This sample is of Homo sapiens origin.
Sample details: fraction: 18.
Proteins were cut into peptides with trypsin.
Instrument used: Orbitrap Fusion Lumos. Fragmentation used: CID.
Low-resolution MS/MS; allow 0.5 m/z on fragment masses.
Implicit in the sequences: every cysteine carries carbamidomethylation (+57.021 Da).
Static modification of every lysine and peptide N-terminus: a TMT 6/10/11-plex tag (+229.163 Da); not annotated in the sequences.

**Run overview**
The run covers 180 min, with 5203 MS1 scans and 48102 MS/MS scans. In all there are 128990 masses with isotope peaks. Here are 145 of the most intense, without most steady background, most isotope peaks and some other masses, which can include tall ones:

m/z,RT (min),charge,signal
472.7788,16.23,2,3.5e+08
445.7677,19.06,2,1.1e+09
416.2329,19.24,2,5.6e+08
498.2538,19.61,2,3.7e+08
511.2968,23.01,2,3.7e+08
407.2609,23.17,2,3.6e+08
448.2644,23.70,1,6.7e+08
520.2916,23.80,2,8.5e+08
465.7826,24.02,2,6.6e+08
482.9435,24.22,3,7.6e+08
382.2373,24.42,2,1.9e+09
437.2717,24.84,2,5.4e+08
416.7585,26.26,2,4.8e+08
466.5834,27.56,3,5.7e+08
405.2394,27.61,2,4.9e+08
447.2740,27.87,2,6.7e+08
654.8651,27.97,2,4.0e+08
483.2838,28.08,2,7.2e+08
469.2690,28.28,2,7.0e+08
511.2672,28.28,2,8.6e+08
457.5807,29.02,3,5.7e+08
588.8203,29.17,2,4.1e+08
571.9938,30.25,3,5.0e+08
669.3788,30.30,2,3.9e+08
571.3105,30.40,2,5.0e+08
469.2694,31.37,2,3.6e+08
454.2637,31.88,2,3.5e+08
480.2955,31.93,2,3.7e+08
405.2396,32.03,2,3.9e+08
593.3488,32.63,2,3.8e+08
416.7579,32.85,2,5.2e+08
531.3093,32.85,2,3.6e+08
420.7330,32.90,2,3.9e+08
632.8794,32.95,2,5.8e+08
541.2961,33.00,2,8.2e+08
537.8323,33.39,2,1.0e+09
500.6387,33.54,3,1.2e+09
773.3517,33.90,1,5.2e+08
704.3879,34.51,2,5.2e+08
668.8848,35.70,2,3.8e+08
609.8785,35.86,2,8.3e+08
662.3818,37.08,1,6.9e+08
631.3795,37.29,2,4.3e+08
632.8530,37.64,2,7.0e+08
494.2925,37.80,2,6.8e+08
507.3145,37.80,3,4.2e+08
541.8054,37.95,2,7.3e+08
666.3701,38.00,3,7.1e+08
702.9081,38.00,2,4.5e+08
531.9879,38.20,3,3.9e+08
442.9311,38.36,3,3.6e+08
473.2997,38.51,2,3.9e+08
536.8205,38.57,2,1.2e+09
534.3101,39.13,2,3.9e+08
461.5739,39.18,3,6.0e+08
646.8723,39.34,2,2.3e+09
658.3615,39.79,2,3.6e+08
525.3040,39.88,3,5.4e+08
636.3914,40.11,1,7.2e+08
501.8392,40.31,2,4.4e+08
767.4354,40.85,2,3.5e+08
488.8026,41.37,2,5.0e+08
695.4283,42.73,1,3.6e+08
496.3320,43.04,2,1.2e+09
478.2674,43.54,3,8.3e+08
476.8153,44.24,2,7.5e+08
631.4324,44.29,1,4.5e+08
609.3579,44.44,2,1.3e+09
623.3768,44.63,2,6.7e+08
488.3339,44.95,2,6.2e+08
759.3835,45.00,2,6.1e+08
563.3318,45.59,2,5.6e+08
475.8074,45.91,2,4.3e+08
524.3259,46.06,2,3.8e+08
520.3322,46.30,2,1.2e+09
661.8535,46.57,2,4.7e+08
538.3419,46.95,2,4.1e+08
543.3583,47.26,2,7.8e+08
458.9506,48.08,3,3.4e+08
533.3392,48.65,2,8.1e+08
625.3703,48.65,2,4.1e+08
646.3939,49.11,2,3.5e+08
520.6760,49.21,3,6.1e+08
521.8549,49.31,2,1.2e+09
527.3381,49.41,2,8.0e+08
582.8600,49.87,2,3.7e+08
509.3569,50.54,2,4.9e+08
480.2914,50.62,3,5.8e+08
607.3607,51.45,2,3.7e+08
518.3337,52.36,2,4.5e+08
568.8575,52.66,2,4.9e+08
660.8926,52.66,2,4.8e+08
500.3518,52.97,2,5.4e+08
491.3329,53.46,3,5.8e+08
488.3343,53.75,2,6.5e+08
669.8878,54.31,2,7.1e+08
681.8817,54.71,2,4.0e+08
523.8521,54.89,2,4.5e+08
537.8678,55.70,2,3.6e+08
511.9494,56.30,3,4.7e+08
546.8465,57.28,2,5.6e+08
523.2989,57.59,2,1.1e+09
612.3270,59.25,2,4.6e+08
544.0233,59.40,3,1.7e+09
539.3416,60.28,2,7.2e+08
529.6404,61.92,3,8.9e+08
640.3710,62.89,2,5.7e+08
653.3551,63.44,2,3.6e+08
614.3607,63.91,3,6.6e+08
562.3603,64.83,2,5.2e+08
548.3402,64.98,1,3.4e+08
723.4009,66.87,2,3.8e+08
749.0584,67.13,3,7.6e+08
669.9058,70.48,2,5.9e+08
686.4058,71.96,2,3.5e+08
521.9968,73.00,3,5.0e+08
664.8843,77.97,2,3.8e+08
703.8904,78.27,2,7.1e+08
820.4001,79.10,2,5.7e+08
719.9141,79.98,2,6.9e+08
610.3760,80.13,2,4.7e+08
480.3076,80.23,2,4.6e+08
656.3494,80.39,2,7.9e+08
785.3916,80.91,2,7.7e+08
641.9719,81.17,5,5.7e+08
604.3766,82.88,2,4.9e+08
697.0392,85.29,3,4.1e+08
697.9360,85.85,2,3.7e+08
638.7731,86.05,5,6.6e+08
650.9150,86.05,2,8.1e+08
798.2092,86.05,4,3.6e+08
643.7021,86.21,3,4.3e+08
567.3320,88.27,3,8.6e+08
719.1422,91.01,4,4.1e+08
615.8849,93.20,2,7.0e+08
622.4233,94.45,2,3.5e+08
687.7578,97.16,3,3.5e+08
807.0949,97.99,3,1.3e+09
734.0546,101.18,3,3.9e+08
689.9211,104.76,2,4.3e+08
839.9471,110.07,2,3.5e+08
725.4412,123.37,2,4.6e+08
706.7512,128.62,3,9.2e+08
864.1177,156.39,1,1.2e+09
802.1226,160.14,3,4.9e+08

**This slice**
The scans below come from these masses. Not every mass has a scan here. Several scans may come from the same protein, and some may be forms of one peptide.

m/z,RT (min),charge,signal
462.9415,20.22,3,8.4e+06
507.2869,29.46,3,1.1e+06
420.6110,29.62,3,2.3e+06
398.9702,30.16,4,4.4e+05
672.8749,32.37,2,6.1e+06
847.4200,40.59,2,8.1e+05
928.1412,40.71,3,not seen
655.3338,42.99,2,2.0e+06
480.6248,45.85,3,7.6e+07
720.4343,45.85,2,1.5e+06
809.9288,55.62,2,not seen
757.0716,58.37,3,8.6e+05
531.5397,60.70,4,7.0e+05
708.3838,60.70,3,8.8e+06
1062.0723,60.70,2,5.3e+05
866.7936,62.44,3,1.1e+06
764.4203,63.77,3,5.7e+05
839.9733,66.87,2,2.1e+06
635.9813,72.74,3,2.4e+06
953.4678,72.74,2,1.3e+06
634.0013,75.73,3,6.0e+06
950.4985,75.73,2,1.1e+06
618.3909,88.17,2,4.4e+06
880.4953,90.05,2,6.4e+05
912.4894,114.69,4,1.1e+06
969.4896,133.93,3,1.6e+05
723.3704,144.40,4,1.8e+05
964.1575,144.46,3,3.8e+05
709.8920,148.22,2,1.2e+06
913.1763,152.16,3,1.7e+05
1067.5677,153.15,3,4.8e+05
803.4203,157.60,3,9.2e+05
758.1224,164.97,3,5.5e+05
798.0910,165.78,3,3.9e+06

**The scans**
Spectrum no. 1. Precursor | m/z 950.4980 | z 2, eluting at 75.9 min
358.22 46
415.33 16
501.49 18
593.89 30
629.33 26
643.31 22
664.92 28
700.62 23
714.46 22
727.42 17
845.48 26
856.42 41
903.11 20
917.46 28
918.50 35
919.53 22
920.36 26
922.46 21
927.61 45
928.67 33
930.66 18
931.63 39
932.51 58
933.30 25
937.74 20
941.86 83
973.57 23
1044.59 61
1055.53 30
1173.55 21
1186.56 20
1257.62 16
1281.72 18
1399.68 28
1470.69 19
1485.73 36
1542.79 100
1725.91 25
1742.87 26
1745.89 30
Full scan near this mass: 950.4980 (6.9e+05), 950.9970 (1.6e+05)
Likeliest peptide: QGPTNEAQMAAAAALAR
Certainty: confident
Assigned peaks:
358.22 46 b1
415.33 16 b2
501.49 18 y5
593.89 30 ?
629.33 26 ?
643.31 22 y7
664.92 28 ?
700.62 23 ?
714.46 22 y8
727.42 17 b5
845.48 26 y9
856.42 41 b6
903.11 20 ?
917.46 28 ?
918.50 35 ?
919.53 22 ?
920.36 26 ?
922.46 21 ?
927.61 45 b7
928.67 33 b7 13C
930.66 18 ?
931.63 39 ?
932.51 58 ?
933.30 25 ?
937.74 20 ?
941.86 83 precursor-18^2+
973.57 23 y10
1044.59 61 y11
1055.53 30 b8
1173.55 21 y12
1186.56 20 b9
1257.62 16 b10
1281.72 18 ?
1399.68 28 b12
1470.69 19 b13
1485.73 36 y15
1542.79 100 y16
1725.91 25 b16
1742.87 26 ?
1745.89 30 ?

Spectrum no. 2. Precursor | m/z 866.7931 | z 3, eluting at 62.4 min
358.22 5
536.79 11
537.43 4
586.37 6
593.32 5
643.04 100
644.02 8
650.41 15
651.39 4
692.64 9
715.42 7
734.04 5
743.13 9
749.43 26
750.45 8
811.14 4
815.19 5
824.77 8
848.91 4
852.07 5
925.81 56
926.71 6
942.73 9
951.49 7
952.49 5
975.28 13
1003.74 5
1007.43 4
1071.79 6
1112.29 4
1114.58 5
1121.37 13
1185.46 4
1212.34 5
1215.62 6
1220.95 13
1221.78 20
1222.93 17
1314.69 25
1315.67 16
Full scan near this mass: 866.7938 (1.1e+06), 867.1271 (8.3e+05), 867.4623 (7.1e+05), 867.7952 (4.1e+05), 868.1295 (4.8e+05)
Likeliest peptide: QVEEKPDVTYSDVGGCK
Certainty: confident
Assigned peaks:
358.22 5 b1
536.79 11 b5^2+
537.43 4 ?
586.37 6 b3
593.32 5 y3
643.04 100 b7^2+
644.02 8 ?
650.41 15 y4
651.39 4 y4 13C
692.64 9 b8^2+
715.42 7 ?
734.04 5 b9-18^2+
743.13 9 b9^2+
749.43 26 y5
750.45 8 y5 13C
811.14 4 ?
815.19 5 ?
824.77 8 b10^2+
848.91 4 ?
852.07 5 ?
925.81 56 b12^2+
926.71 6 ?
942.73 9 y13^2+
951.49 7 y7
952.49 5 y7 13C
975.28 13 b13^2+
1003.74 5 b14^2+
1007.43 4 ?
1071.79 6 y15^2+
1112.29 4 ?
1114.58 5 y8
1121.37 13 y16^2+
1185.46 4 ?
1212.34 5 ?
1215.62 6 y9
1220.95 13 ?
1221.78 20 ?
1222.93 17 ?
1314.69 25 y10
1315.67 16 y10 13C

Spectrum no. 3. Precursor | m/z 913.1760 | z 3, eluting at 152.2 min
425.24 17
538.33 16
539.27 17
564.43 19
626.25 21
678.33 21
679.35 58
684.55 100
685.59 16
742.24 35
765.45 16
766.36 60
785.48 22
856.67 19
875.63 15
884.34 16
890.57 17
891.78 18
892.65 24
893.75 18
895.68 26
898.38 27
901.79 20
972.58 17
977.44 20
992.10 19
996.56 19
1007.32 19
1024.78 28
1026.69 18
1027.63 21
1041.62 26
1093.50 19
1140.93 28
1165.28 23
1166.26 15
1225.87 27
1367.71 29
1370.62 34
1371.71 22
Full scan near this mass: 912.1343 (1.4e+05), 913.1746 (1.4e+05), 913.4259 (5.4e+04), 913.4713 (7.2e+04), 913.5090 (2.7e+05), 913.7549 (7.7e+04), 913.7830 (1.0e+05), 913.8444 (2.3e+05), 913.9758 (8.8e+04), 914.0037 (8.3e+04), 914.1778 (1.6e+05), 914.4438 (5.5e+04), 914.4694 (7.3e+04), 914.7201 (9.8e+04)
Likeliest peptide: SIQQVLQTQDPPATMELAVAVLR
Certainty: tentative
Assigned peaks:
425.24 17 ?
538.33 16 ?
539.27 17 y5-18
564.43 19 b8^2+
626.25 21 ?
678.33 21 ?
679.35 58 ?
684.55 100 y13^2+
685.59 16 ?
742.24 35 y14^2+
765.45 16 ?
766.36 60 ?
785.48 22 b5
856.67 19 y16^2+
875.63 15 ?
884.34 16 ?
890.57 17 ?
891.78 18 ?
892.65 24 ?
893.75 18 ?
895.68 26 ?
898.38 27 b6
901.79 20 ?
972.58 17 ?
977.44 20 y18^2+
992.10 19 ?
996.56 19 ?
1007.32 19 ?
1024.78 28 ?
1026.69 18 y19^2+ or b7
1027.63 21 ?
1041.62 26 ?
1093.50 19 ?
1140.93 28 b19^2+
1165.28 23 ?
1166.26 15 ?
1225.87 27 b21^2+
1367.71 29 y13
1370.62 34 b10
1371.71 22 b10 13C

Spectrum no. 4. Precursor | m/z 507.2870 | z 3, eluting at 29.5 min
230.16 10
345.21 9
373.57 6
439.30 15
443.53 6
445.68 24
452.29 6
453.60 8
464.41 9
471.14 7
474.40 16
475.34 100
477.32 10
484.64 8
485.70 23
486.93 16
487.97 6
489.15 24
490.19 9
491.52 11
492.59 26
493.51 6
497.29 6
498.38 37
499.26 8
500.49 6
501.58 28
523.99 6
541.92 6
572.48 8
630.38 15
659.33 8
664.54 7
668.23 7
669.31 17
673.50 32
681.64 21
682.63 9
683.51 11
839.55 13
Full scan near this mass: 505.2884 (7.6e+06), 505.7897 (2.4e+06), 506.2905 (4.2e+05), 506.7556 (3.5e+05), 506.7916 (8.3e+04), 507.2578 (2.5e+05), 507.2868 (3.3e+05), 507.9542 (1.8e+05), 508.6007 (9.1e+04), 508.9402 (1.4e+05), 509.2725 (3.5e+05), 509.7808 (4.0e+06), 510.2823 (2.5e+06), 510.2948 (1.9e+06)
Likeliest peptide: none found

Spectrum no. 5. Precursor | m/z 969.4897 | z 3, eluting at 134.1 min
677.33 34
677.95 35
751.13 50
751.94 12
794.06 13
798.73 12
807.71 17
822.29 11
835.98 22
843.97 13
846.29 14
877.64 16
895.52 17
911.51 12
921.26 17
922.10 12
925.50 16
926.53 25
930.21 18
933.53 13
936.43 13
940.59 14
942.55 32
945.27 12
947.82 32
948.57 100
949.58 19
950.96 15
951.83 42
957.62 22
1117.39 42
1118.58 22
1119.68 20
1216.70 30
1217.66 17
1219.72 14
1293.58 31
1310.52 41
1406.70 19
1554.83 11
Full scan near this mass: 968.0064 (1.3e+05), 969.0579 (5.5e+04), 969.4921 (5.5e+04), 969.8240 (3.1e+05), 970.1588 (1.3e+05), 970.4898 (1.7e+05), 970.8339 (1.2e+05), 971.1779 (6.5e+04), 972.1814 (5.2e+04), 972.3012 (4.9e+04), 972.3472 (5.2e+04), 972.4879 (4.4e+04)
Likeliest peptide: LLLNGFDDVHFLGSNVM[Oxidation]EEQDLR
Certainty: fairly confident
Assigned peaks:
677.33 34 b10^2+
677.95 35 ?
751.13 50 b11^2+
751.94 12 ?
794.06 13 ?
798.73 12 b12-18^2+
807.71 17 b12^2+
822.29 11 ?
835.98 22 b13^2+
843.97 13 ?
846.29 14 y14^2+
877.64 16 ?
895.52 17 y15^2+
911.51 12 ?
921.26 17 ?
922.10 12 ?
925.50 16 ?
926.53 25 ?
930.21 18 ?
933.53 13 ?
936.43 13 y7
940.59 14 ?
942.55 32 ?
945.27 12 ?
947.82 32 ?
948.57 100 ?
949.58 19 ?
950.96 15 ?
951.83 42 ?
957.62 22 ?
1117.39 42 b8
1118.58 22 b8 13C
1119.68 20 ?
1216.70 30 b9
1217.66 17 b9 13C
1219.72 14 ?
1293.58 31 y11
1310.52 41 b21^2+
1406.70 19 y12
1554.83 11 ?

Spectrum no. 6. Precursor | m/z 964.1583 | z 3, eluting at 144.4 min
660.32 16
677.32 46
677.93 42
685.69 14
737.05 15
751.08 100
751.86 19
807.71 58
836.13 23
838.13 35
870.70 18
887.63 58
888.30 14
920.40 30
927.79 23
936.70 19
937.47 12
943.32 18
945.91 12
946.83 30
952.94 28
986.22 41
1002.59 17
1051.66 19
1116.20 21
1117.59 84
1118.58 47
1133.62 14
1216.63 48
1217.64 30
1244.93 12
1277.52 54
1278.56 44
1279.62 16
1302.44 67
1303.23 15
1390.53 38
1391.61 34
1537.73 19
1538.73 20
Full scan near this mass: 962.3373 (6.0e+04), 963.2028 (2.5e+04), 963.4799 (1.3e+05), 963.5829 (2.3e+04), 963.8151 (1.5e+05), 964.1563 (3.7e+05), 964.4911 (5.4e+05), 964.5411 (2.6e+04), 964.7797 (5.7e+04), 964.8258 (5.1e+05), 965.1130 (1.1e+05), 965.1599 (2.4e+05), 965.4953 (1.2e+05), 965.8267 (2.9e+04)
Compared with scan 5, the neutral mass is about 15.99 Da lighter. The peaks in common include that scan's b8, b9, b10^2+, b11^2+, b12^2+ and b13^2+. Moved by the same mass, divided by the ion's charge: scan 5's b21^2+ to 1302.44, y7 to 920.40, y11 to 1277.52, y12 to 1390.53, y14^2+ to 838.13.
Likeliest peptide: LLLNGFDDVHFLGSNVMEEQDLR
Certainty: confident
Assigned peaks:
660.32 16 y5
677.32 46 b10^2+
677.93 42 ?
685.69 14 ?
737.05 15 y19^3+
751.08 100 b11^2+
751.86 19 ?
807.71 58 b12^2+
836.13 23 b13^2+
838.13 35 y14^2+
870.70 18 b14-18^2+
887.63 58 y15^2+ or b6
888.30 14 ?
920.40 30 y7
927.79 23 ?
936.70 19 b15^2+
937.47 12 ?
943.32 18 ?
945.91 12 ?
946.83 30 ?
952.94 28 ?
986.22 41 b16^2+
1002.59 17 b7 or y17^2+
1051.66 19 b17^2+
1116.20 21 b18^2+
1117.59 84 b8
1118.58 47 b8 13C
1133.62 14 y9
1216.63 48 b9
1217.64 30 b9 13C
1244.93 12 b20^2+
1277.52 54 y11
1278.56 44 y11 13C
1279.62 16 ?
1302.44 67 b21^2+
1303.23 15 ?
1390.53 38 y12
1391.61 34 y12 13C
1537.73 19 y13
1538.73 20 y13 13C

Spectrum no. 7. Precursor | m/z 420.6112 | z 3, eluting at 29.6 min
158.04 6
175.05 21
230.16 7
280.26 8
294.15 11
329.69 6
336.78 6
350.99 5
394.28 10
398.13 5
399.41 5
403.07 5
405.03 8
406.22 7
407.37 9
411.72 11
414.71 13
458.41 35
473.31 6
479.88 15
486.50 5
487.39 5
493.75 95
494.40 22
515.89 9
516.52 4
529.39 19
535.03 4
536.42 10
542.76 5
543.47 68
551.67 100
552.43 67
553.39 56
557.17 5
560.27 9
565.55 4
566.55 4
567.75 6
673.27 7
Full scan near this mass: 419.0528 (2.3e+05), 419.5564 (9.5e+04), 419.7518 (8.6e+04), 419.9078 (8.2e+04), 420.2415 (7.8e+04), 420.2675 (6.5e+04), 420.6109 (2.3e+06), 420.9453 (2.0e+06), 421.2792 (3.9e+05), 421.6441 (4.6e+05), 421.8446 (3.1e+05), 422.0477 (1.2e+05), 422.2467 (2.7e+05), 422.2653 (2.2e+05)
Likeliest peptide: KISQAVR
Certainty: confident
Assigned peaks:
158.04 6 y1-17
175.05 21 y1
230.16 7 ?
280.26 8 ?
294.15 11 b1^2+
329.69 6 ?
336.78 6 ?
350.99 5 ?
394.28 10 b3^2+
398.13 5 ?
399.41 5 ?
403.07 5 ?
405.03 8 ?
406.22 7 ?
407.37 9 ?
411.72 11 ?
414.71 13 precursor-18^3+
458.41 35 b4^2+
473.31 6 y4
479.88 15 ?
486.50 5 ?
487.39 5 ?
493.75 95 b5^2+
494.40 22 ?
515.89 9 ?
516.52 4 ?
529.39 19 ?
535.03 4 ?
536.42 10 ?
542.76 5 ?
543.47 68 b6^2+
551.67 100 ?
552.43 67 ?
553.39 56 ?
557.17 5 ?
560.27 9 y5
565.55 4 ?
566.55 4 ?
567.75 6 ?
673.27 7 y6

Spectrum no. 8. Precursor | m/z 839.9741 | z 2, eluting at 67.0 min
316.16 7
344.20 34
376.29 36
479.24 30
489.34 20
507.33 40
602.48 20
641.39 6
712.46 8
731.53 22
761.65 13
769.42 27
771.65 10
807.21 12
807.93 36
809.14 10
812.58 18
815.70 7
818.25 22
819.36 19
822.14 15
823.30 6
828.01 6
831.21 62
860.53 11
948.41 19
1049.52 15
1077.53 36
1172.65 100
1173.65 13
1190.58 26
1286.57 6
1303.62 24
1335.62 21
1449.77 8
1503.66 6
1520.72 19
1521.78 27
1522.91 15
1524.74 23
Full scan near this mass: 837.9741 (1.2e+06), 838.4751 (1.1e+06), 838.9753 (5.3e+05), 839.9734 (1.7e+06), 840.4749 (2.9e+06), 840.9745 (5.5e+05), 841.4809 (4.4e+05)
Likeliest peptide: NYPSQEELIK
Certainty: confident
Assigned peaks:
316.16 7 a1
344.20 34 b1
376.29 36 y1
479.24 30 a2
489.34 20 y2
507.33 40 b2
602.48 20 y3
641.39 6 ?
712.46 8 ?
731.53 22 y4
761.65 13 ?
769.42 27 ?
771.65 10 ?
807.21 12 ?
807.93 36 ?
809.14 10 ?
812.58 18 ?
815.70 7 ?
818.25 22 ?
819.36 19 ?
822.14 15 ?
823.30 6 ?
828.01 6 ?
831.21 62 precursor-18^2+
860.53 11 y5
948.41 19 b6
1049.52 15 a7
1077.53 36 b7
1172.65 100 y8
1173.65 13 y8 13C
1190.58 26 b8
1286.57 6 b9-17
1303.62 24 b9
1335.62 21 y9
1449.77 8 ?
1503.66 6 ?
1520.72 19 ?
1521.78 27 ?
1522.91 15 ?
1524.74 23 ?

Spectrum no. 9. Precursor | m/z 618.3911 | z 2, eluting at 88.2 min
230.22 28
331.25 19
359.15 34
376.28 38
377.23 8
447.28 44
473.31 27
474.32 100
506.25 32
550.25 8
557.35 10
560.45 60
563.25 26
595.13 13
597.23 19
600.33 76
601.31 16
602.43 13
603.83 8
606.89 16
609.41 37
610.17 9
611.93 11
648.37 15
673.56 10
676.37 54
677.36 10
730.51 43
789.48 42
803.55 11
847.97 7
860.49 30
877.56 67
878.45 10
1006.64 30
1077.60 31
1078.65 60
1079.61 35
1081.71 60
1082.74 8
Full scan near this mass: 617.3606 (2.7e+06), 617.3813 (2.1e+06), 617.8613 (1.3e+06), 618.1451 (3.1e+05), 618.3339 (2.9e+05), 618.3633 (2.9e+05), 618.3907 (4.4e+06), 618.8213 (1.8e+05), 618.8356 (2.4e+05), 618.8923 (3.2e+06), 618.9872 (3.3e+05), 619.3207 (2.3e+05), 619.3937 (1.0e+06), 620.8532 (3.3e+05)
Likeliest peptide: EFGILAK
Certainty: confident
Assigned peaks:
230.22 28 ?
331.25 19 a1
359.15 34 b1
376.28 38 y1
377.23 8 y1 13C
447.28 44 y2
473.31 27 ?
474.32 100 ?
506.25 32 b2
550.25 8 ?
557.35 10 ?
560.45 60 y3
563.25 26 b3
595.13 13 ?
597.23 19 ?
600.33 76 ?
601.31 16 ?
602.43 13 ?
603.83 8 ?
606.89 16 ?
609.41 37 precursor-18^2+
610.17 9 ?
611.93 11 ?
648.37 15 a4
673.56 10 y4
676.37 54 b4
677.36 10 b4 13C
730.51 43 y5
789.48 42 b5
803.55 11 ?
847.97 7 ?
860.49 30 b6
877.56 67 y6
878.45 10 y6 13C
1006.64 30 ?
1077.60 31 ?
1078.65 60 ?
1079.61 35 ?
1081.71 60 ?
1082.74 8 ?

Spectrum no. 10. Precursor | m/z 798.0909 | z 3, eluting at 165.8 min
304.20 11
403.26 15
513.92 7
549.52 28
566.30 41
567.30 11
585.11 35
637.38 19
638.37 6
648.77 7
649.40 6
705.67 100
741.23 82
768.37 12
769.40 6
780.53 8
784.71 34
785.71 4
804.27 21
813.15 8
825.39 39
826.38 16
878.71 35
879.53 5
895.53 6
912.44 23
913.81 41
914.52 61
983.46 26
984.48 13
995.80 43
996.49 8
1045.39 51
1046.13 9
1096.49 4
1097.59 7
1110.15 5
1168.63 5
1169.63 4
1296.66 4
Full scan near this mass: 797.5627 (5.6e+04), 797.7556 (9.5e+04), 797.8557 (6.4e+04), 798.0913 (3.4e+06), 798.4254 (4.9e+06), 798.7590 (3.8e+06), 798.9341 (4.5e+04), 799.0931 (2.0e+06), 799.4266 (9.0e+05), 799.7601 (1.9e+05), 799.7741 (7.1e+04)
Likeliest peptide: LPQLVDMAAQIASGMAYVER
Certainty: confident
Assigned peaks:
304.20 11 y2
403.26 15 y3
513.92 7 b7^2+
549.52 28 ?
566.30 41 y4
567.30 11 y4 13C
585.11 35 ?
637.38 19 y5
638.37 6 y5 13C
648.77 7 ?
649.40 6 ?
705.67 100 b11^2+
741.23 82 b12^2+
768.37 12 y6
769.40 6 y6 13C
780.53 8 b5
784.71 34 b13^2+
785.71 4 ?
804.27 21 b14-18^2+
813.15 8 b14^2+
825.39 39 y7
826.38 16 y7 13C
878.71 35 b15^2+
879.53 5 ?
895.53 6 b6
912.44 23 y8
913.81 41 b16^2+
914.52 61 ?
983.46 26 y9
984.48 13 y9 13C
995.80 43 b17^2+
996.49 8 ?
1045.39 51 b18^2+
1046.13 9 ?
1096.49 4 y10
1097.59 7 b8
1110.15 5 ?
1168.63 5 b9
1169.63 4 b9 13C
1296.66 4 b10

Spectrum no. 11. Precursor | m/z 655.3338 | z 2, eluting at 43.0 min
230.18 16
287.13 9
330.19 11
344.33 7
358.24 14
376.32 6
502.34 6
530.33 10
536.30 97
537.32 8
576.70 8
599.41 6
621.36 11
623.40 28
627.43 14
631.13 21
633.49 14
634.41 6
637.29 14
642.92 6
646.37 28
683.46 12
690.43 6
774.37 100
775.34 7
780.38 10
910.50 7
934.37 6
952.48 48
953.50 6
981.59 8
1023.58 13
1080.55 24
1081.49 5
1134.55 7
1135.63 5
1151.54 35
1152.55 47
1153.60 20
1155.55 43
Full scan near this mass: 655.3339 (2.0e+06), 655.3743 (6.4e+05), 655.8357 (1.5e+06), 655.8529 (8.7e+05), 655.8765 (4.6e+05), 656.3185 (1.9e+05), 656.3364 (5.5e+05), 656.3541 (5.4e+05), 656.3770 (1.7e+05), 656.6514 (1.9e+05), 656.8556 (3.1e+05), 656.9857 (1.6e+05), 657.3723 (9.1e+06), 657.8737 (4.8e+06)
Likeliest peptide: GGWEDCK
Certainty: confident
Assigned peaks:
230.18 16 ?
287.13 9 b1
330.19 11 ?
344.33 7 b2
358.24 14 y1-18
376.32 6 y1
502.34 6 a3
530.33 10 b3
536.30 97 y2
537.32 8 y2 13C
576.70 8 ?
599.41 6 ?
621.36 11 ?
623.40 28 ?
627.43 14 ?
631.13 21 ?
633.49 14 ?
634.41 6 ?
637.29 14 ?
642.92 6 ?
646.37 28 precursor-18^2+
683.46 12 ?
690.43 6 ?
774.37 100 b5
775.34 7 b5 13C
780.38 10 y4
910.50 7 ?
934.37 6 b6
952.48 48 ?
953.50 6 ?
981.59 8 ?
1023.58 13 y6
1080.55 24 ?
1081.49 5 ?
1134.55 7 ?
1135.63 5 ?
1151.54 35 ?
1152.55 47 ?
1153.60 20 ?
1155.55 43 ?

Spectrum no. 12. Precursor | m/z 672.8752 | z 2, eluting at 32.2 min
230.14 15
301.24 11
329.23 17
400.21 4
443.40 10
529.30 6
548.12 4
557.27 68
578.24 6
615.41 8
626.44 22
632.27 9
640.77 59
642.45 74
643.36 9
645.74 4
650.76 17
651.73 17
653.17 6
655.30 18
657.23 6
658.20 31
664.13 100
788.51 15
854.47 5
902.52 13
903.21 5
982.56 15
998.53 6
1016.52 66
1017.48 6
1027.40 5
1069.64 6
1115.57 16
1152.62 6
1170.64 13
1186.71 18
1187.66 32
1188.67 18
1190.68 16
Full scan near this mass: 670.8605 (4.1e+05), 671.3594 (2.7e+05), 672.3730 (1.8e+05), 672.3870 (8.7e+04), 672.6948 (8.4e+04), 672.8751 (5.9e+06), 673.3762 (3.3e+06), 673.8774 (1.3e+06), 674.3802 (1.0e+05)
Likeliest peptide: VNNIPSQSTR
Certainty: confident
Assigned peaks:
230.14 15 ?
301.24 11 a1
329.23 17 b1
400.21 4 ?
443.40 10 b2
529.30 6 a3
548.12 4 ?
557.27 68 b3
578.24 6 y5
615.41 8 ?
626.44 22 ?
632.27 9 ?
640.77 59 ?
642.45 74 a4
643.36 9 ?
645.74 4 ?
650.76 17 ?
651.73 17 ?
653.17 6 ?
655.30 18 ?
657.23 6 y6-18
658.20 31 ?
664.13 100 precursor-18^2+
788.51 15 y7
854.47 5 b6
902.52 13 y8
903.21 5 ?
982.56 15 b7
998.53 6 y9-18
1016.52 66 y9
1017.48 6 y9 13C
1027.40 5 ?
1069.64 6 b8
1115.57 16 ?
1152.62 6 b9-18
1170.64 13 b9
1186.71 18 ?
1187.66 32 ?
1188.67 18 ?
1190.68 16 ?

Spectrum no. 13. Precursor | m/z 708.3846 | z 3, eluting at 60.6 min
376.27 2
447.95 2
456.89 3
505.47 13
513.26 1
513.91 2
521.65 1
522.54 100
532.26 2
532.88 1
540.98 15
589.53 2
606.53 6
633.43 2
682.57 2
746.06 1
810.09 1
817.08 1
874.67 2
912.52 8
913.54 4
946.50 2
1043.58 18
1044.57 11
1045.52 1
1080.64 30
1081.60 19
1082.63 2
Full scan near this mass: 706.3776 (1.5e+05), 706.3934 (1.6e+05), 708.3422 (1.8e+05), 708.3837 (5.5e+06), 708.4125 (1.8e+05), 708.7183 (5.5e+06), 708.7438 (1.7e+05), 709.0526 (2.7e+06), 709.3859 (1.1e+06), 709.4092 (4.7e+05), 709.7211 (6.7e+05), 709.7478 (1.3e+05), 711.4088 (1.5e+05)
Likeliest peptide: PGLVDSNPAPPESQEK
Certainty: fairly confident
Assigned peaks:
376.27 2 y1
447.95 2 ?
456.89 3 b7^2+
505.47 13 b8^2+ or y2
513.26 1 ?
513.91 2 ?
521.65 1 ?
522.54 100 y7^2+
532.26 2 ?
532.88 1 ?
540.98 15 b9^2+
589.53 2 b10^2+
606.53 6 y9^2+
633.43 2 y3
682.57 2 ?
746.06 1 ?
810.09 1 ?
817.08 1 ?
874.67 2 ?
912.52 8 b7
913.54 4 b7 13C
946.50 2 y6
1043.58 18 y7
1044.57 11 y7 13C
1045.52 1 ?
1080.64 30 b9
1081.60 19 b9 13C
1082.63 2 ?

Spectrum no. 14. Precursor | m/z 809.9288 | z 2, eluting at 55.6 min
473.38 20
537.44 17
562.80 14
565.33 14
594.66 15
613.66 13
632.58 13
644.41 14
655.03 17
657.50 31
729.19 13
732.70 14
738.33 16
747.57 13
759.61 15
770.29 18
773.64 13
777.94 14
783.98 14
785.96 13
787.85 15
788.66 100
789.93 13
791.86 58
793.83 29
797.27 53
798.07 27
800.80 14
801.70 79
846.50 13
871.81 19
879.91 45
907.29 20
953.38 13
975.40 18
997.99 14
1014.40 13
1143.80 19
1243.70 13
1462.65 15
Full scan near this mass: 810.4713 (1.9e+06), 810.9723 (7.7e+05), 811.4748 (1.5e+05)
Likeliest peptide: DMPLSSDGNPK
Certainty: confident
Assigned peaks:
473.38 20 y2
537.44 17 ?
562.80 14 ?
565.33 14 ?
594.66 15 ?
613.66 13 ?
632.58 13 ?
644.41 14 y4
655.03 17 ?
657.50 31 ?
729.19 13 ?
732.70 14 ?
738.33 16 ?
747.57 13 ?
759.61 15 y5
770.29 18 ?
773.64 13 b5
777.94 14 ?
783.98 14 ?
785.96 13 ?
787.85 15 ?
788.66 100 ?
789.93 13 ?
791.86 58 ?
793.83 29 ?
797.27 53 ?
798.07 27 ?
800.80 14 precursor-18^2+
801.70 79 ?
846.50 13 y6
871.81 19 ?
879.91 45 ?
907.29 20 ?
953.38 13 ?
975.40 18 b7
997.99 14 ?
1014.40 13 b8-18
1143.80 19 y9
1243.70 13 b10
1462.65 15 ?

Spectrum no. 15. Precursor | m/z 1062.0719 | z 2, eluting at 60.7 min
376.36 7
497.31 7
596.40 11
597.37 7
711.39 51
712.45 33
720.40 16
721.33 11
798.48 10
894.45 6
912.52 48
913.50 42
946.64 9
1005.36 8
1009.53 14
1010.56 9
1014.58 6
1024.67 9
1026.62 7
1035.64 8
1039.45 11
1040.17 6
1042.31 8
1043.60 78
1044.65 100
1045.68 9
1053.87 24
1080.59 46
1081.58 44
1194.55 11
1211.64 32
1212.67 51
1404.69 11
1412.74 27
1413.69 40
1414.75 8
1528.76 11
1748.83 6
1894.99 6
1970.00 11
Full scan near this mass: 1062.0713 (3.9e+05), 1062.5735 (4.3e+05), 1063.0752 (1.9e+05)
The same neutral mass as scan 13, at another charge and at about the same time. The peaks in common include that scan's b7, b9, y1, y6 and y7.
Likeliest peptide: PGLVDSNPAPPESQEK
Certainty: confident
Assigned peaks:
376.36 7 y1
497.31 7 b3
596.40 11 b4
597.37 7 ?
711.39 51 b5
712.45 33 ?
720.40 16 y4
721.33 11 ?
798.48 10 b6
894.45 6 b7-18
912.52 48 b7
913.50 42 ?
946.64 9 y6
1005.36 8 ?
1009.53 14 b8
1010.56 9 b8 13C
1014.58 6 ?
1024.67 9 ?
1026.62 7 y7-17
1035.64 8 ?
1039.45 11 ?
1040.17 6 ?
1042.31 8 ?
1043.60 78 y7
1044.65 100 ?
1045.68 9 ?
1053.87 24 ?
1080.59 46 b9
1081.58 44 ?
1194.55 11 y9-17
1211.64 32 y9
1212.67 51 ?
1404.69 11 ?
1412.74 27 y11
1413.69 40 ?
1414.75 8 ?
1528.76 11 ?
1748.83 6 ?
1894.99 6 ?
1970.00 11 ?

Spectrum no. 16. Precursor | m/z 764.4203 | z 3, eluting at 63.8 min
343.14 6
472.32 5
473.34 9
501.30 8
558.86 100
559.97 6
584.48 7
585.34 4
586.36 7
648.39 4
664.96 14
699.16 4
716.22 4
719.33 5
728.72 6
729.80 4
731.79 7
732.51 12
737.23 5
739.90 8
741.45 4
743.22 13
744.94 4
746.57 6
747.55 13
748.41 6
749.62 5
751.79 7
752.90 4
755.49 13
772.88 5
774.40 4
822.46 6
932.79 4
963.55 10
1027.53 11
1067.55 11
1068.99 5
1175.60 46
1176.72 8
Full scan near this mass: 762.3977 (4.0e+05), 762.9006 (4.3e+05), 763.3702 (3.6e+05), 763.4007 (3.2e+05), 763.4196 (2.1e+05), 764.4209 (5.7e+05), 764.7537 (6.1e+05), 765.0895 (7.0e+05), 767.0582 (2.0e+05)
Likeliest peptide: EKLTADPDSEVATTSLR
Certainty: fairly confident
Assigned peaks:
343.14 6 ?
472.32 5 ?
473.34 9 y9-18^2+
501.30 8 b5^2+
558.86 100 b6^2+
559.97 6 ?
584.48 7 ?
585.34 4 ?
586.36 7 ?
648.39 4 y6
664.96 14 b8^2+
699.16 4 ?
716.22 4 ?
719.33 5 ?
728.72 6 ?
729.80 4 ?
731.79 7 y14^2+
732.51 12 ?
737.23 5 ?
739.90 8 ?
741.45 4 ?
743.22 13 ?
744.94 4 ?
746.57 6 ?
747.55 13 y7
748.41 6 y7 13C
749.62 5 ?
751.79 7 ?
752.90 4 ?
755.49 13 ?
772.88 5 b10^2+
774.40 4 ?
822.46 6 b11^2+
932.79 4 ?
963.55 10 y9
1027.53 11 ?
1067.55 11 ?
1068.99 5 ?
1175.60 46 y11
1176.72 8 y11 13C

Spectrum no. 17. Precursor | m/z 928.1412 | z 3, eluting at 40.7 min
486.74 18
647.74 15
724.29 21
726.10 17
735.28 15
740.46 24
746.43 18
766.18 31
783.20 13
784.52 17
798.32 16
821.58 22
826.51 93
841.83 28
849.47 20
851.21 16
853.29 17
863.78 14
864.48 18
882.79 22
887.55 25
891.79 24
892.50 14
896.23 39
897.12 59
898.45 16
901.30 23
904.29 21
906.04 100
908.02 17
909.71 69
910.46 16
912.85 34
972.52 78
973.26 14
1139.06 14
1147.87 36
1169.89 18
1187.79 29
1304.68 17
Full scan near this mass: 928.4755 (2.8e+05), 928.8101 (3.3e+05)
Likeliest peptide: KADSCTNSEGSSQPEEQLK
Certainty: fairly confident
Assigned peaks:
486.74 18 y6^2+
647.74 15 ?
724.29 21 ?
726.10 17 ?
735.28 15 ?
740.46 24 ?
746.43 18 y4
766.18 31 ?
783.20 13 ?
784.52 17 ?
798.32 16 b11^2+
821.58 22 ?
826.51 93 ?
841.83 28 b12^2+
849.47 20 ?
851.21 16 ?
853.29 17 ?
863.78 14 ?
864.48 18 ?
882.79 22 ?
887.55 25 ?
891.79 24 ?
892.50 14 ?
896.23 39 ?
897.12 59 b13-18^2+
898.45 16 ?
901.30 23 ?
904.29 21 ?
906.04 100 b13^2+
908.02 17 ?
909.71 69 ?
910.46 16 ?
912.85 34 ?
972.52 78 y6
973.26 14 ?
1139.06 14 ?
1147.87 36 b17^2+
1169.89 18 ?
1187.79 29 y8
1304.68 17 b8-18

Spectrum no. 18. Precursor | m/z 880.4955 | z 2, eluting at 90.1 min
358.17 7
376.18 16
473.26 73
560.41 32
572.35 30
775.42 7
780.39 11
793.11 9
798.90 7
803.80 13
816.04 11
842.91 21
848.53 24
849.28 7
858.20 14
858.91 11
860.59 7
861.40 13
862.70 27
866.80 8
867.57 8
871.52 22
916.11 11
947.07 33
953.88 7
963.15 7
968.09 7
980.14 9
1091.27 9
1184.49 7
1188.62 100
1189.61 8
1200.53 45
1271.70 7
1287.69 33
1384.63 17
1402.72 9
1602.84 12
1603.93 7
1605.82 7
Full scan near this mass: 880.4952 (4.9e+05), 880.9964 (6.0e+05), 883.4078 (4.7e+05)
Likeliest peptide: QDVPSSLEDALK
Certainty: confident
Assigned peaks:
358.17 7 b1
376.18 16 y1
473.26 73 b2
560.41 32 y3
572.35 30 b3
775.42 7 ?
780.39 11 ?
793.11 9 ?
798.90 7 ?
803.80 13 ?
816.04 11 ?
842.91 21 ?
848.53 24 ?
849.28 7 ?
858.20 14 ?
858.91 11 ?
860.59 7 ?
861.40 13 ?
862.70 27 ?
866.80 8 ?
867.57 8 ?
871.52 22 precursor-18^2+
916.11 11 ?
947.07 33 ?
953.88 7 ?
963.15 7 ?
968.09 7 ?
980.14 9 ?
1091.27 9 ?
1184.49 7 ?
1188.62 100 y9
1189.61 8 y9 13C
1200.53 45 b9
1271.70 7 b10
1287.69 33 y10
1384.63 17 b11
1402.72 9 y11
1602.84 12 ?
1603.93 7 ?
1605.82 7 ?

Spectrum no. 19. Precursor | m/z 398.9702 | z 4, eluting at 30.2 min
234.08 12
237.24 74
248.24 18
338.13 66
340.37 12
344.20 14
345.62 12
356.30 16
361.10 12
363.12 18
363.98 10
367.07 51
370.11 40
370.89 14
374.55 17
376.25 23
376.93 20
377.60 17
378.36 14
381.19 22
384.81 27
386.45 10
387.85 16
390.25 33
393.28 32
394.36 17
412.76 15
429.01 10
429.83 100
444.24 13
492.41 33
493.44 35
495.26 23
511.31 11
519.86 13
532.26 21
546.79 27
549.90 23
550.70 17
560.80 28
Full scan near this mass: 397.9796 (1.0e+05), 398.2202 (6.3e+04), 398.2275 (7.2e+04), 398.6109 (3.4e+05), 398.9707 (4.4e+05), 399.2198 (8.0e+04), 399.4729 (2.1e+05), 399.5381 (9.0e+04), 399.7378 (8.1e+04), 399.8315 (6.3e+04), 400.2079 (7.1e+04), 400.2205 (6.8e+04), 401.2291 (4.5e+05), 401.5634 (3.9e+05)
Likeliest peptide: QHLEMDHPK
Certainty: confident
Assigned peaks:
234.08 12 ?
237.24 74 y2^2+
248.24 18 ?
338.13 66 ?
340.37 12 ?
344.20 14 ?
345.62 12 ?
356.30 16 ?
361.10 12 ?
363.12 18 y4^2+
363.98 10 ?
367.07 51 y7^3+
370.11 40 ?
370.89 14 ?
374.55 17 ?
376.25 23 y1
376.93 20 ?
377.60 17 ?
378.36 14 ?
381.19 22 ?
384.81 27 ?
386.45 10 ?
387.85 16 ?
390.25 33 ?
393.28 32 ?
394.36 17 ?
412.76 15 ?
429.01 10 y5^2+
429.83 100 ?
444.24 13 ?
492.41 33 b6^2+
493.44 35 y6^2+
495.26 23 b2
511.31 11 ?
519.86 13 ?
532.26 21 ?
546.79 27 ?
549.90 23 y7^2+
550.70 17 ?
560.80 28 b7^2+

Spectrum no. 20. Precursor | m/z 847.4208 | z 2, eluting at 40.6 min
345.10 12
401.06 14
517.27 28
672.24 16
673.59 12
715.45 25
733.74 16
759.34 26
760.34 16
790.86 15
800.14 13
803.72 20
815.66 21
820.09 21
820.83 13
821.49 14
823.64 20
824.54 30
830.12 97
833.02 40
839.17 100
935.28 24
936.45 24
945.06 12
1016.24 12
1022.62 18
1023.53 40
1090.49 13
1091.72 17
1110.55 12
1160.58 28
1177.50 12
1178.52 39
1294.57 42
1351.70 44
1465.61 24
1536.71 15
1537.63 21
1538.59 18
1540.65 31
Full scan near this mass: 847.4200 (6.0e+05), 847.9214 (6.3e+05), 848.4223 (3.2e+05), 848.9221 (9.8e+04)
Likeliest peptide: NGPSSSPFSSPASSR
Certainty: fairly confident
Assigned peaks:
345.10 12 ?
401.06 14 b2
517.27 28 y5
672.24 16 b5
673.59 12 ?
715.45 25 ?
733.74 16 ?
759.34 26 b6
760.34 16 b6 13C
790.86 15 ?
800.14 13 ?
803.72 20 ?
815.66 21 ?
820.09 21 ?
820.83 13 ?
821.49 14 ?
823.64 20 ?
824.54 30 ?
830.12 97 ?
833.02 40 ?
839.17 100 ?
935.28 24 y9
936.45 24 ?
945.06 12 ?
1016.24 12 ?
1022.62 18 y10
1023.53 40 ?
1090.49 13 b9
1091.72 17 ?
1110.55 12 ?
1160.58 28 b10-17
1177.50 12 b10
1178.52 39 ?
1294.57 42 ?
1351.70 44 ?
1465.61 24 ?
1536.71 15 ?
1537.63 21 ?
1538.59 18 ?
1540.65 31 ?

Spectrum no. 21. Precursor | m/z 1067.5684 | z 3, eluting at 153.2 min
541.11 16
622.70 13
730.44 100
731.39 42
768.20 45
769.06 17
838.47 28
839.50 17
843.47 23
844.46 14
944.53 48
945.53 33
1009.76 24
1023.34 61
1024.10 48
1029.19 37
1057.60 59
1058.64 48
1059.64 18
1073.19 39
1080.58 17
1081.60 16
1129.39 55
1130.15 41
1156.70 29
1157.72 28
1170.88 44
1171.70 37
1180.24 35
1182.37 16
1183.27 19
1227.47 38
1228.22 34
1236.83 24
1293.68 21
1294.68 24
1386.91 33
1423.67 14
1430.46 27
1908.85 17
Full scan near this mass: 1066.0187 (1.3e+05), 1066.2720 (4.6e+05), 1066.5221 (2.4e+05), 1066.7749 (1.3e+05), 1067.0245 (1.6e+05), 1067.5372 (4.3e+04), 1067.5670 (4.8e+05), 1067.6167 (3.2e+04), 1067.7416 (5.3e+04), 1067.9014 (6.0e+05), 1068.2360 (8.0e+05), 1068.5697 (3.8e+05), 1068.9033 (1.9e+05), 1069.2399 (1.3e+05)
Likeliest peptide: ISPPVDLEYQYMLEHVITLPSAAQTR
Certainty: fairly confident
Assigned peaks:
541.11 16 b8^2+
622.70 13 ?
730.44 100 y7
731.39 42 y7 13C
768.20 45 y14^2+ or b11^2+
769.06 17 ?
838.47 28 b6
839.50 17 b6 13C
843.47 23 y8
844.46 14 y8 13C
944.53 48 y9
945.53 33 y9 13C
1009.76 24 ?
1023.34 61 b15^2+
1024.10 48 ?
1029.19 37 ?
1057.60 59 y10
1058.64 48 y10 13C
1059.64 18 ?
1073.19 39 ?
1080.58 17 b8
1081.60 16 ?
1129.39 55 b17^2+
1130.15 41 ?
1156.70 29 y11
1157.72 28 ?
1170.88 44 ?
1171.70 37 ?
1180.24 35 ?
1182.37 16 y20^2+
1183.27 19 ?
1227.47 38 ?
1228.22 34 ?
1236.83 24 ?
1293.68 21 y12
1294.68 24 ?
1386.91 33 ?
1423.67 14 ?
1430.46 27 ?
1908.85 17 ?

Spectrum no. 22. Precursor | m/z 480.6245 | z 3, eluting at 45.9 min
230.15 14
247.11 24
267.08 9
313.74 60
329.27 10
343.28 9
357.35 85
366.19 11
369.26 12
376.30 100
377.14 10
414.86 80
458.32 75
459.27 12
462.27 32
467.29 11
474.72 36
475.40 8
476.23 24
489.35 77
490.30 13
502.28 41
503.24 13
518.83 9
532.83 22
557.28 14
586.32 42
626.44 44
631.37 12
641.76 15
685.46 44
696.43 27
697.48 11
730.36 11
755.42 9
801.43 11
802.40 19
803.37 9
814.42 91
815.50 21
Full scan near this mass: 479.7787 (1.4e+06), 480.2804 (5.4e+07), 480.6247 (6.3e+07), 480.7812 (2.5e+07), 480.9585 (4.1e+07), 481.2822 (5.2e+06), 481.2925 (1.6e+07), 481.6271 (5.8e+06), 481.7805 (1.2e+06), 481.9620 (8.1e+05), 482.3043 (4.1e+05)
Likeliest peptide: EVQVEHIK
Certainty: fairly confident
Assigned peaks:
230.15 14 ?
247.11 24 ?
267.08 9 ?
313.74 60 y3^2+
329.27 10 ?
343.28 9 b4^2+
357.35 85 ?
366.19 11 ?
369.26 12 y4-18^2+
376.30 100 y1
377.14 10 y1 13C
414.86 80 ?
458.32 75 b2
459.27 12 b2 13C
462.27 32 ?
467.29 11 b6-18^2+
474.72 36 precursor-18^3+
475.40 8 ?
476.23 24 b6^2+
489.35 77 y2
490.30 13 y2 13C
502.28 41 ?
503.24 13 ?
518.83 9 ?
532.83 22 ?
557.28 14 ?
586.32 42 b3
626.44 44 y3
631.37 12 ?
641.76 15 ?
685.46 44 b4
696.43 27 ?
697.48 11 ?
730.36 11 ?
755.42 9 y4
801.43 11 ?
802.40 19 ?
803.37 9 ?
814.42 91 b5
815.50 21 b5 13C

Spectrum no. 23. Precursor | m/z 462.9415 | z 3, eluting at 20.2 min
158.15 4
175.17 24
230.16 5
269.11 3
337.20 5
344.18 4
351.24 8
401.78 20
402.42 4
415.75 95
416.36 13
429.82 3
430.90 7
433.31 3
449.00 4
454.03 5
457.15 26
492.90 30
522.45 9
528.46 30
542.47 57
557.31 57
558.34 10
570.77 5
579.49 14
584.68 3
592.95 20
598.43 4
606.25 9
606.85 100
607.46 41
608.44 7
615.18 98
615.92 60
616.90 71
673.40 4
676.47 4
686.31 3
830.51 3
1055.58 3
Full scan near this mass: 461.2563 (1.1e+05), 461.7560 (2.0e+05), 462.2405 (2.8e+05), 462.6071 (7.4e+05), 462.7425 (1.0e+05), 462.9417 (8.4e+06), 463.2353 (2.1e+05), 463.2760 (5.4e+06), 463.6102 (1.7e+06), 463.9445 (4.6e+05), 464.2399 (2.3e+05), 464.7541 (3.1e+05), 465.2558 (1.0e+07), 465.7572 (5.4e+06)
Likeliest peptide: NKEPGVER
Certainty: confident
Assigned peaks:
158.15 4 y1-17
175.17 24 y1
230.16 5 ?
269.11 3 ?
337.20 5 ?
344.18 4 b1
351.24 8 b2^2+
401.78 20 ?
402.42 4 ?
415.75 95 b3^2+
416.36 13 ?
429.82 3 ?
430.90 7 ?
433.31 3 ?
449.00 4 ?
454.03 5 ?
457.15 26 precursor-18^3+
492.90 30 b5^2+
522.45 9 y7^2+
528.46 30 ?
542.47 57 b6^2+
557.31 57 y5
558.34 10 y5 13C
570.77 5 ?
579.49 14 ?
584.68 3 ?
592.95 20 ?
598.43 4 ?
606.25 9 ?
606.85 100 b7^2+
607.46 41 ?
608.44 7 ?
615.18 98 ?
615.92 60 ?
616.90 71 ?
673.40 4 a2
676.47 4 ?
686.31 3 y6
830.51 3 b3
1055.58 3 ?

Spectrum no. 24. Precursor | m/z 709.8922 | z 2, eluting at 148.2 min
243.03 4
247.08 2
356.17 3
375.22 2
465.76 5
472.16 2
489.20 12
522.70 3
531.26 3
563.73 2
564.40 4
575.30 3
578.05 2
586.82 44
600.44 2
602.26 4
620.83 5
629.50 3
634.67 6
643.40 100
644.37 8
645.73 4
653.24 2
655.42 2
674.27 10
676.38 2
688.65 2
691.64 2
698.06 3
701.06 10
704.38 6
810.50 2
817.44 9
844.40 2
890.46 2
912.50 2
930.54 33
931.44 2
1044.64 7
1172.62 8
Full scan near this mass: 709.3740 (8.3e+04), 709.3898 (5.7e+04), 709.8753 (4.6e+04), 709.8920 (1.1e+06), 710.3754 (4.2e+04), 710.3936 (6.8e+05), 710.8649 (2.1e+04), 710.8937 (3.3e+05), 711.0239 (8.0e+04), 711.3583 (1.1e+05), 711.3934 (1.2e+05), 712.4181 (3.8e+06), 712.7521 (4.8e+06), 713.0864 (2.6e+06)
Likeliest peptide: TMLELLNQLD
Certainty: tentative
Next best: TMLELINQLD [tentative]
Leucine and isoleucine cannot be told apart here.
Assigned peaks (top candidate):
243.03 4 ?
247.08 2 y2
356.17 3 ?
375.22 2 y3
465.76 5 ?
472.16 2 y4-17
489.20 12 y4
522.70 3 ?
531.26 3 ?
563.73 2 ?
564.40 4 ?
575.30 3 b3
578.05 2 ?
586.82 44 ?
600.44 2 ?
602.26 4 y5
620.83 5 ?
629.50 3 ?
634.67 6 ?
643.40 100 ?
644.37 8 ?
645.73 4 ?
653.24 2 ?
655.42 2 ?
674.27 10 ?
676.38 2 ?
688.65 2 ?
691.64 2 ?
698.06 3 ?
701.06 10 precursor-18^2+
704.38 6 b4
810.50 2 ?
817.44 9 b5
844.40 2 y7
890.46 2 ?
912.50 2 b6-18
930.54 33 b6
931.44 2 b6 13C
1044.64 7 b7
1172.62 8 b8

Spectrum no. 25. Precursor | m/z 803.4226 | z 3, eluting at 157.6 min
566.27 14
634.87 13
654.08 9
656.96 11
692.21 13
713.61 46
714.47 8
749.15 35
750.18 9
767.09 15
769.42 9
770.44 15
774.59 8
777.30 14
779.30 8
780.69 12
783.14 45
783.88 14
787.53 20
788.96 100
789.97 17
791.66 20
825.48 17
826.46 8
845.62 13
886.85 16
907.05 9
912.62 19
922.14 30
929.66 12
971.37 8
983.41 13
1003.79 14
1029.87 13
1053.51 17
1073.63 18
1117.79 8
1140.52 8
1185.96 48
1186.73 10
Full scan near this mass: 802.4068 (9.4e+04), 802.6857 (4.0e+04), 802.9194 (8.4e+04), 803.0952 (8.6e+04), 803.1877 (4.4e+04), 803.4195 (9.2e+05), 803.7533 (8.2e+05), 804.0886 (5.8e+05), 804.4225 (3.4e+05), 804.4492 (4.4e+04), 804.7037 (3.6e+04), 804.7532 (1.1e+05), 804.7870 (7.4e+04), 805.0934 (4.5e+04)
Against scan 10, this peptide measures about 16.00 Da heavier. Shared peaks include scan 10's b5, y4, y7 and y9. Shifted by that mass, divided by the ion's charge: that scan's b11^2+ to 713.61, b12^2+ to 749.15, b15^2+ to 886.85, b16^2+ to 922.14, b17^2+ to 1003.79.
Likeliest peptide: LPQLVDM[Oxidation]AAQIASGMAYVER
Certainty: fairly confident
Assigned peaks:
566.27 14 y4
634.87 13 ?
654.08 9 ?
656.96 11 b10^2+
692.21 13 ?
713.61 46 b11^2+
714.47 8 ?
749.15 35 b12^2+
750.18 9 ?
767.09 15 ?
769.42 9 ?
770.44 15 ?
774.59 8 ?
777.30 14 ?
779.30 8 ?
780.69 12 b5
783.14 45 ?
783.88 14 ?
787.53 20 ?
788.96 100 ?
789.97 17 ?
791.66 20 ?
825.48 17 y7
826.46 8 y7 13C
845.62 13 ?
886.85 16 b15^2+
907.05 9 ?
912.62 19 ?
922.14 30 b16^2+
929.66 12 ?
971.37 8 ?
983.41 13 y9
1003.79 14 b17^2+
1029.87 13 ?
1053.51 17 ?
1073.63 18 ?
1117.79 8 b19^2+
1140.52 8 ?
1185.96 48 ?
1186.73 10 ?

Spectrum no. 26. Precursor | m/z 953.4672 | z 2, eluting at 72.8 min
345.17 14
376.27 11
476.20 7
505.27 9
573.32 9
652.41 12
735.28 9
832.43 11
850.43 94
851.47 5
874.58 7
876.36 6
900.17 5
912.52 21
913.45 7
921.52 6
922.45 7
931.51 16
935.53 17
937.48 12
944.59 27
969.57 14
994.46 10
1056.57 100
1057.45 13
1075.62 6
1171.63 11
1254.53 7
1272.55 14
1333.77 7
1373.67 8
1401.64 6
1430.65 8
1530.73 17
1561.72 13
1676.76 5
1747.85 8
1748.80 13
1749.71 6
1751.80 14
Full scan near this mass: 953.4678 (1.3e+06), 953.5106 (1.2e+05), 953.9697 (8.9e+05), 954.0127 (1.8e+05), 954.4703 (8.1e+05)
Likeliest peptide: DMGTTDSGPYFEK
Certainty: confident
Assigned peaks:
345.17 14 b1
376.27 11 y1
476.20 7 b2
505.27 9 a3 or y2
573.32 9 ?
652.41 12 y3
735.28 9 b5
832.43 11 b6-18
850.43 94 b6
851.47 5 b6 13C
874.58 7 ?
876.36 6 ?
900.17 5 ?
912.52 21 y5
913.45 7 y5 13C
921.52 6 ?
922.45 7 ?
931.51 16 ?
935.53 17 ?
937.48 12 b7
944.59 27 precursor-18^2+
969.57 14 y6
994.46 10 b8
1056.57 100 y7
1057.45 13 y7 13C
1075.62 6 ?
1171.63 11 y8
1254.53 7 b10
1272.55 14 y9
1333.77 7 ?
1373.67 8 y10
1401.64 6 b11
1430.65 8 y11
1530.73 17 b12
1561.72 13 y12
1676.76 5 ?
1747.85 8 ?
1748.80 13 ?
1749.71 6 ?
1751.80 14 ?

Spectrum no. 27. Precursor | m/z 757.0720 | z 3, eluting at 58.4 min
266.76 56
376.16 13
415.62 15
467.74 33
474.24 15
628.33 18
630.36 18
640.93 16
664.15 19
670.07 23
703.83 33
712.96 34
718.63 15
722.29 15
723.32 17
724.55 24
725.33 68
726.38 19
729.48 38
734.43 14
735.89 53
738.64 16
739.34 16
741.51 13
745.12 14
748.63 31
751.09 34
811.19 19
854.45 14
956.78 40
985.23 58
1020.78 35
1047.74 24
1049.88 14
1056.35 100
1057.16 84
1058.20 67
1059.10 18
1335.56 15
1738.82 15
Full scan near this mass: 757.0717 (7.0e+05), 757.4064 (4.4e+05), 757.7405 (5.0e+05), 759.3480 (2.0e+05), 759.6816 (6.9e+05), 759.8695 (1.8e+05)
Likeliest peptide: ASSSSASSAGALESSLDRK
Certainty: fairly confident
Assigned peaks:
266.76 56 y2^2+
376.16 13 y1
415.62 15 ?
467.74 33 y6^2+
474.24 15 b9-18^2+
628.33 18 y17^3+
630.36 18 y3-17
640.93 16 ?
664.15 19 ?
670.07 23 ?
703.83 33 ?
712.96 34 ?
718.63 15 ?
722.29 15 ?
723.32 17 y12-18^2+ or y12-17^2+
724.55 24 ?
725.33 68 ?
726.38 19 ?
729.48 38 ?
734.43 14 ?
735.89 53 ?
738.64 16 ?
739.34 16 ?
741.51 13 ?
745.12 14 ?
748.63 31 ?
751.09 34 precursor-18^3+
811.19 19 y14^2+
854.45 14 y15^2+
956.78 40 ?
985.23 58 y18^2+
1020.78 35 ?
1047.74 24 ?
1049.88 14 ?
1056.35 100 ?
1057.16 84 ?
1058.20 67 ?
1059.10 18 ?
1335.56 15 b13
1738.82 15 ?

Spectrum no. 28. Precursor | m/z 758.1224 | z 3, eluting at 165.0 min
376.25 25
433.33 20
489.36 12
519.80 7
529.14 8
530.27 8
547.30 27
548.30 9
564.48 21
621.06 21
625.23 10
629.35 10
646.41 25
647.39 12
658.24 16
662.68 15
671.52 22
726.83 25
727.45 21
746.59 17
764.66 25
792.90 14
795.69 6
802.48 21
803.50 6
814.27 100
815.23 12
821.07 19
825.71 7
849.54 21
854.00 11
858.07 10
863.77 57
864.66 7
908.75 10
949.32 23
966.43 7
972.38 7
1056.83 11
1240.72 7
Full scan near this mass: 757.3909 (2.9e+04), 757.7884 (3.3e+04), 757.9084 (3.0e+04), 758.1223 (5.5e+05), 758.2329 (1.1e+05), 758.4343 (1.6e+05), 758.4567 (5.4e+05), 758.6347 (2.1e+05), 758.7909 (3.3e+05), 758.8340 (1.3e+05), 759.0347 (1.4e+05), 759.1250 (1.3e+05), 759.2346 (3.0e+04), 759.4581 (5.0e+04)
Likeliest peptide: SVLLELTAALTEGVVNGK
Certainty: fairly confident
Assigned peaks:
376.25 25 y1
433.33 20 y2
489.36 12 ?
519.80 7 ?
529.14 8 ?
530.27 8 y3-17
547.30 27 y3
548.30 9 y3 13C
564.48 21 b9^2+ or y9-18^2+
621.06 21 b10^2+
625.23 10 ?
629.35 10 y4-17
646.41 25 y4
647.39 12 y4 13C
658.24 16 ?
662.68 15 ?
671.52 22 b11^2+
726.83 25 ?
727.45 21 ?
746.59 17 ?
764.66 25 b13^2+
792.90 14 ?
795.69 6 ?
802.48 21 y6
803.50 6 y6 13C
814.27 100 b14^2+
815.23 12 ?
821.07 19 ?
825.71 7 ?
849.54 21 ?
854.00 11 ?
858.07 10 ?
863.77 57 b15^2+
864.66 7 ?
908.75 10 ?
949.32 23 b17^2+
966.43 7 ?
972.38 7 ?
1056.83 11 ?
1240.72 7 b10

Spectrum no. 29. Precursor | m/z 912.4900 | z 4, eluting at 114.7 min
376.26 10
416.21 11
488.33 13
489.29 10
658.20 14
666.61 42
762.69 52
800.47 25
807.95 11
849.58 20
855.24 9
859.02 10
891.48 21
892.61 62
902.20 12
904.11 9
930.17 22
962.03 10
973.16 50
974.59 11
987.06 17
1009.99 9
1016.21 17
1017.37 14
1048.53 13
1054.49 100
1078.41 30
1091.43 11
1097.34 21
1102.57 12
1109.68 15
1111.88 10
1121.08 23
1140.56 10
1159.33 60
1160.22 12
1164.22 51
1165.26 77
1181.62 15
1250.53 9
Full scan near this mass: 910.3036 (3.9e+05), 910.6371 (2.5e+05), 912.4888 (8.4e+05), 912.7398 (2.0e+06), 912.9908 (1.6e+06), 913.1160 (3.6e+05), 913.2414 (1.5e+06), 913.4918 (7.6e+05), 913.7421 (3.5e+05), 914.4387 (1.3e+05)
Likeliest peptide: WLCPSTKPGEKPSELFELQEDEALR
Certainty: fairly confident
Assigned peaks:
376.26 10 ?
416.21 11 b1
488.33 13 y4
489.29 10 ?
658.20 14 ?
666.61 42 b7^2+
762.69 52 b14^3+
800.47 25 b15^3+
807.95 11 b10^2+
849.58 20 ?
855.24 9 ?
859.02 10 ?
891.48 21 ?
892.61 62 ?
902.20 12 ?
904.11 9 ?
930.17 22 b18^3+
962.03 10 ?
973.16 50 ?
974.59 11 b6
987.06 17 y22^3+ or b11^2+
1009.99 9 ?
1016.21 17 ?
1017.37 14 ?
1048.53 13 ?
1054.49 100 ?
1078.41 30 ?
1091.43 11 ?
1097.34 21 ?
1102.57 12 y9
1109.68 15 ?
1111.88 10 ?
1121.08 23 ?
1140.56 10 ?
1159.33 60 ?
1160.22 12 ?
1164.22 51 ?
1165.26 77 ?
1181.62 15 ?
1250.53 9 ?

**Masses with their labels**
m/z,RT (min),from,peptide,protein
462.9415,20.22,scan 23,NKEPGVER,BRCA1
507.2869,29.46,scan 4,unlabelled,-
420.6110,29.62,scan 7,KISQAVR,TNRC6B
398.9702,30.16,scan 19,QHLEMDHPK,KNTC1
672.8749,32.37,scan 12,VNNIPSQSTR,BRCA1
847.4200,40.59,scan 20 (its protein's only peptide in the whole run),NGPSSSPFSSPASSR,POM121 (or a close relative) (rests on one peptide)
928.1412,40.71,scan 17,KADSCTNSEGSSQPEEQLK,TCF20
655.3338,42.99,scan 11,GGWEDCK,TNRC6B
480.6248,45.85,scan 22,EVQVEHIK,CMBL
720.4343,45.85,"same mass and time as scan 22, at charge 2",EVQVEHIK,CMBL
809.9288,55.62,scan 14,DMPLSSDGNPK,TCF20
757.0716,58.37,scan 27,ASSSSASSAGALESSLDRK,RPRD2
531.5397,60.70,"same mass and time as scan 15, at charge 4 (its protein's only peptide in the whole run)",PGLVDSNPAPPESQEK,COX17 (rests on one peptide)
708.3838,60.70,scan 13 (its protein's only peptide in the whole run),PGLVDSNPAPPESQEK,COX17 (rests on one peptide)
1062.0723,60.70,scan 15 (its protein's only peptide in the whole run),PGLVDSNPAPPESQEK,COX17 (rests on one peptide)
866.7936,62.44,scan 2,QVEEKPDVTYSDVGGCK,PSMC2
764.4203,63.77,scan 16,EKLTADPDSEVATTSLR,PIAS3
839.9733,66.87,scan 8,NYPSQEELIK,BRCA1
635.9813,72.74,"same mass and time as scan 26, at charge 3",DMGTTDSGPYFEK,TNRC6B
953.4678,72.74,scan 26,DMGTTDSGPYFEK,TNRC6B
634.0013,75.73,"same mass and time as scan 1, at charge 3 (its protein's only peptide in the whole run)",QGPTNEAQMAAAAALAR,UBXN6 (rests on one peptide)
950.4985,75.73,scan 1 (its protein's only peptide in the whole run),QGPTNEAQMAAAAALAR,UBXN6 (rests on one peptide)
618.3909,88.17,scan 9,EFGILAK,KNTC1
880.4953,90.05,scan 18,QDVPSSLEDALK,KNTC1
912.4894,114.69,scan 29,WLCPSTKPGEKPSELFELQEDEALR,KNTC1
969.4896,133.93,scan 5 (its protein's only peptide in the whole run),LLLNGFDDVHFLGSNVM[Oxidation]EEQDLR,ANKS1A (rests on one peptide)
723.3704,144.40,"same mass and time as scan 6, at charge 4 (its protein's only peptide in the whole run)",LLLNGFDDVHFLGSNVMEEQDLR,ANKS1A (rests on one peptide)
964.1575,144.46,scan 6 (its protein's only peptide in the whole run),LLLNGFDDVHFLGSNVMEEQDLR,ANKS1A (rests on one peptide)
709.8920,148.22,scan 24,TMLELLNQLD (I or L uncertain),PSMC2 (or a close relative)
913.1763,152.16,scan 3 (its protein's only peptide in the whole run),SIQQVLQTQDPPATMELAVAVLR (uncertain),"PELP1, if the peptide is right (rests on one peptide)"
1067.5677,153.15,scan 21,ISPPVDLEYQYMLEHVITLPSAAQTR,KNTC1
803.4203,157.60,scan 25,LPQLVDM[Oxidation]AAQIASGMAYVER,SRC
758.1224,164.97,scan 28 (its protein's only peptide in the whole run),SVLLELTAALTEGVVNGK,ERAL1 (rests on one peptide)
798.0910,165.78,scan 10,LPQLVDMAAQIASGMAYVER,SRC

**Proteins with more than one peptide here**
- Scans 2 and 24: 2 peptides of 26S proteasome regulatory subunit 7 (PSMC2, P35998). These scans cover residues 165-181 and 298-307 of its 433 residues. 1 of the peptides could also come from a close relative.
- Scans 7, 11 and 26: 3 peptides of Trinucleotide repeat-containing gene 6B protein (TNRC6B, Q9UPQ9). These scans cover residues 795-801, 1125-1137 and 1300-1306 of its 1833 residues.
- Scans 8, 12 and 23: 3 peptides of Breast cancer type 1 susceptibility protein (BRCA1, P38398). These scans cover residues 1234-1243, 1488-1495 and 1521-1530 of its 1863 residues.
- Scans 9, 18, 19, 21 and 29: 5 peptides of Kinetochore-associated protein 1 (KNTC1, P50748). These scans cover residues 821-829, 871-882, 1565-1590, 1823-1847 and 2137-2143 of its 2209 residues.
- Scans 14 and 17: 2 peptides of Transcription factor 20 (TCF20, Q9UGU0). These scans cover residues 494-512 and 588-598 of its 1960 residues.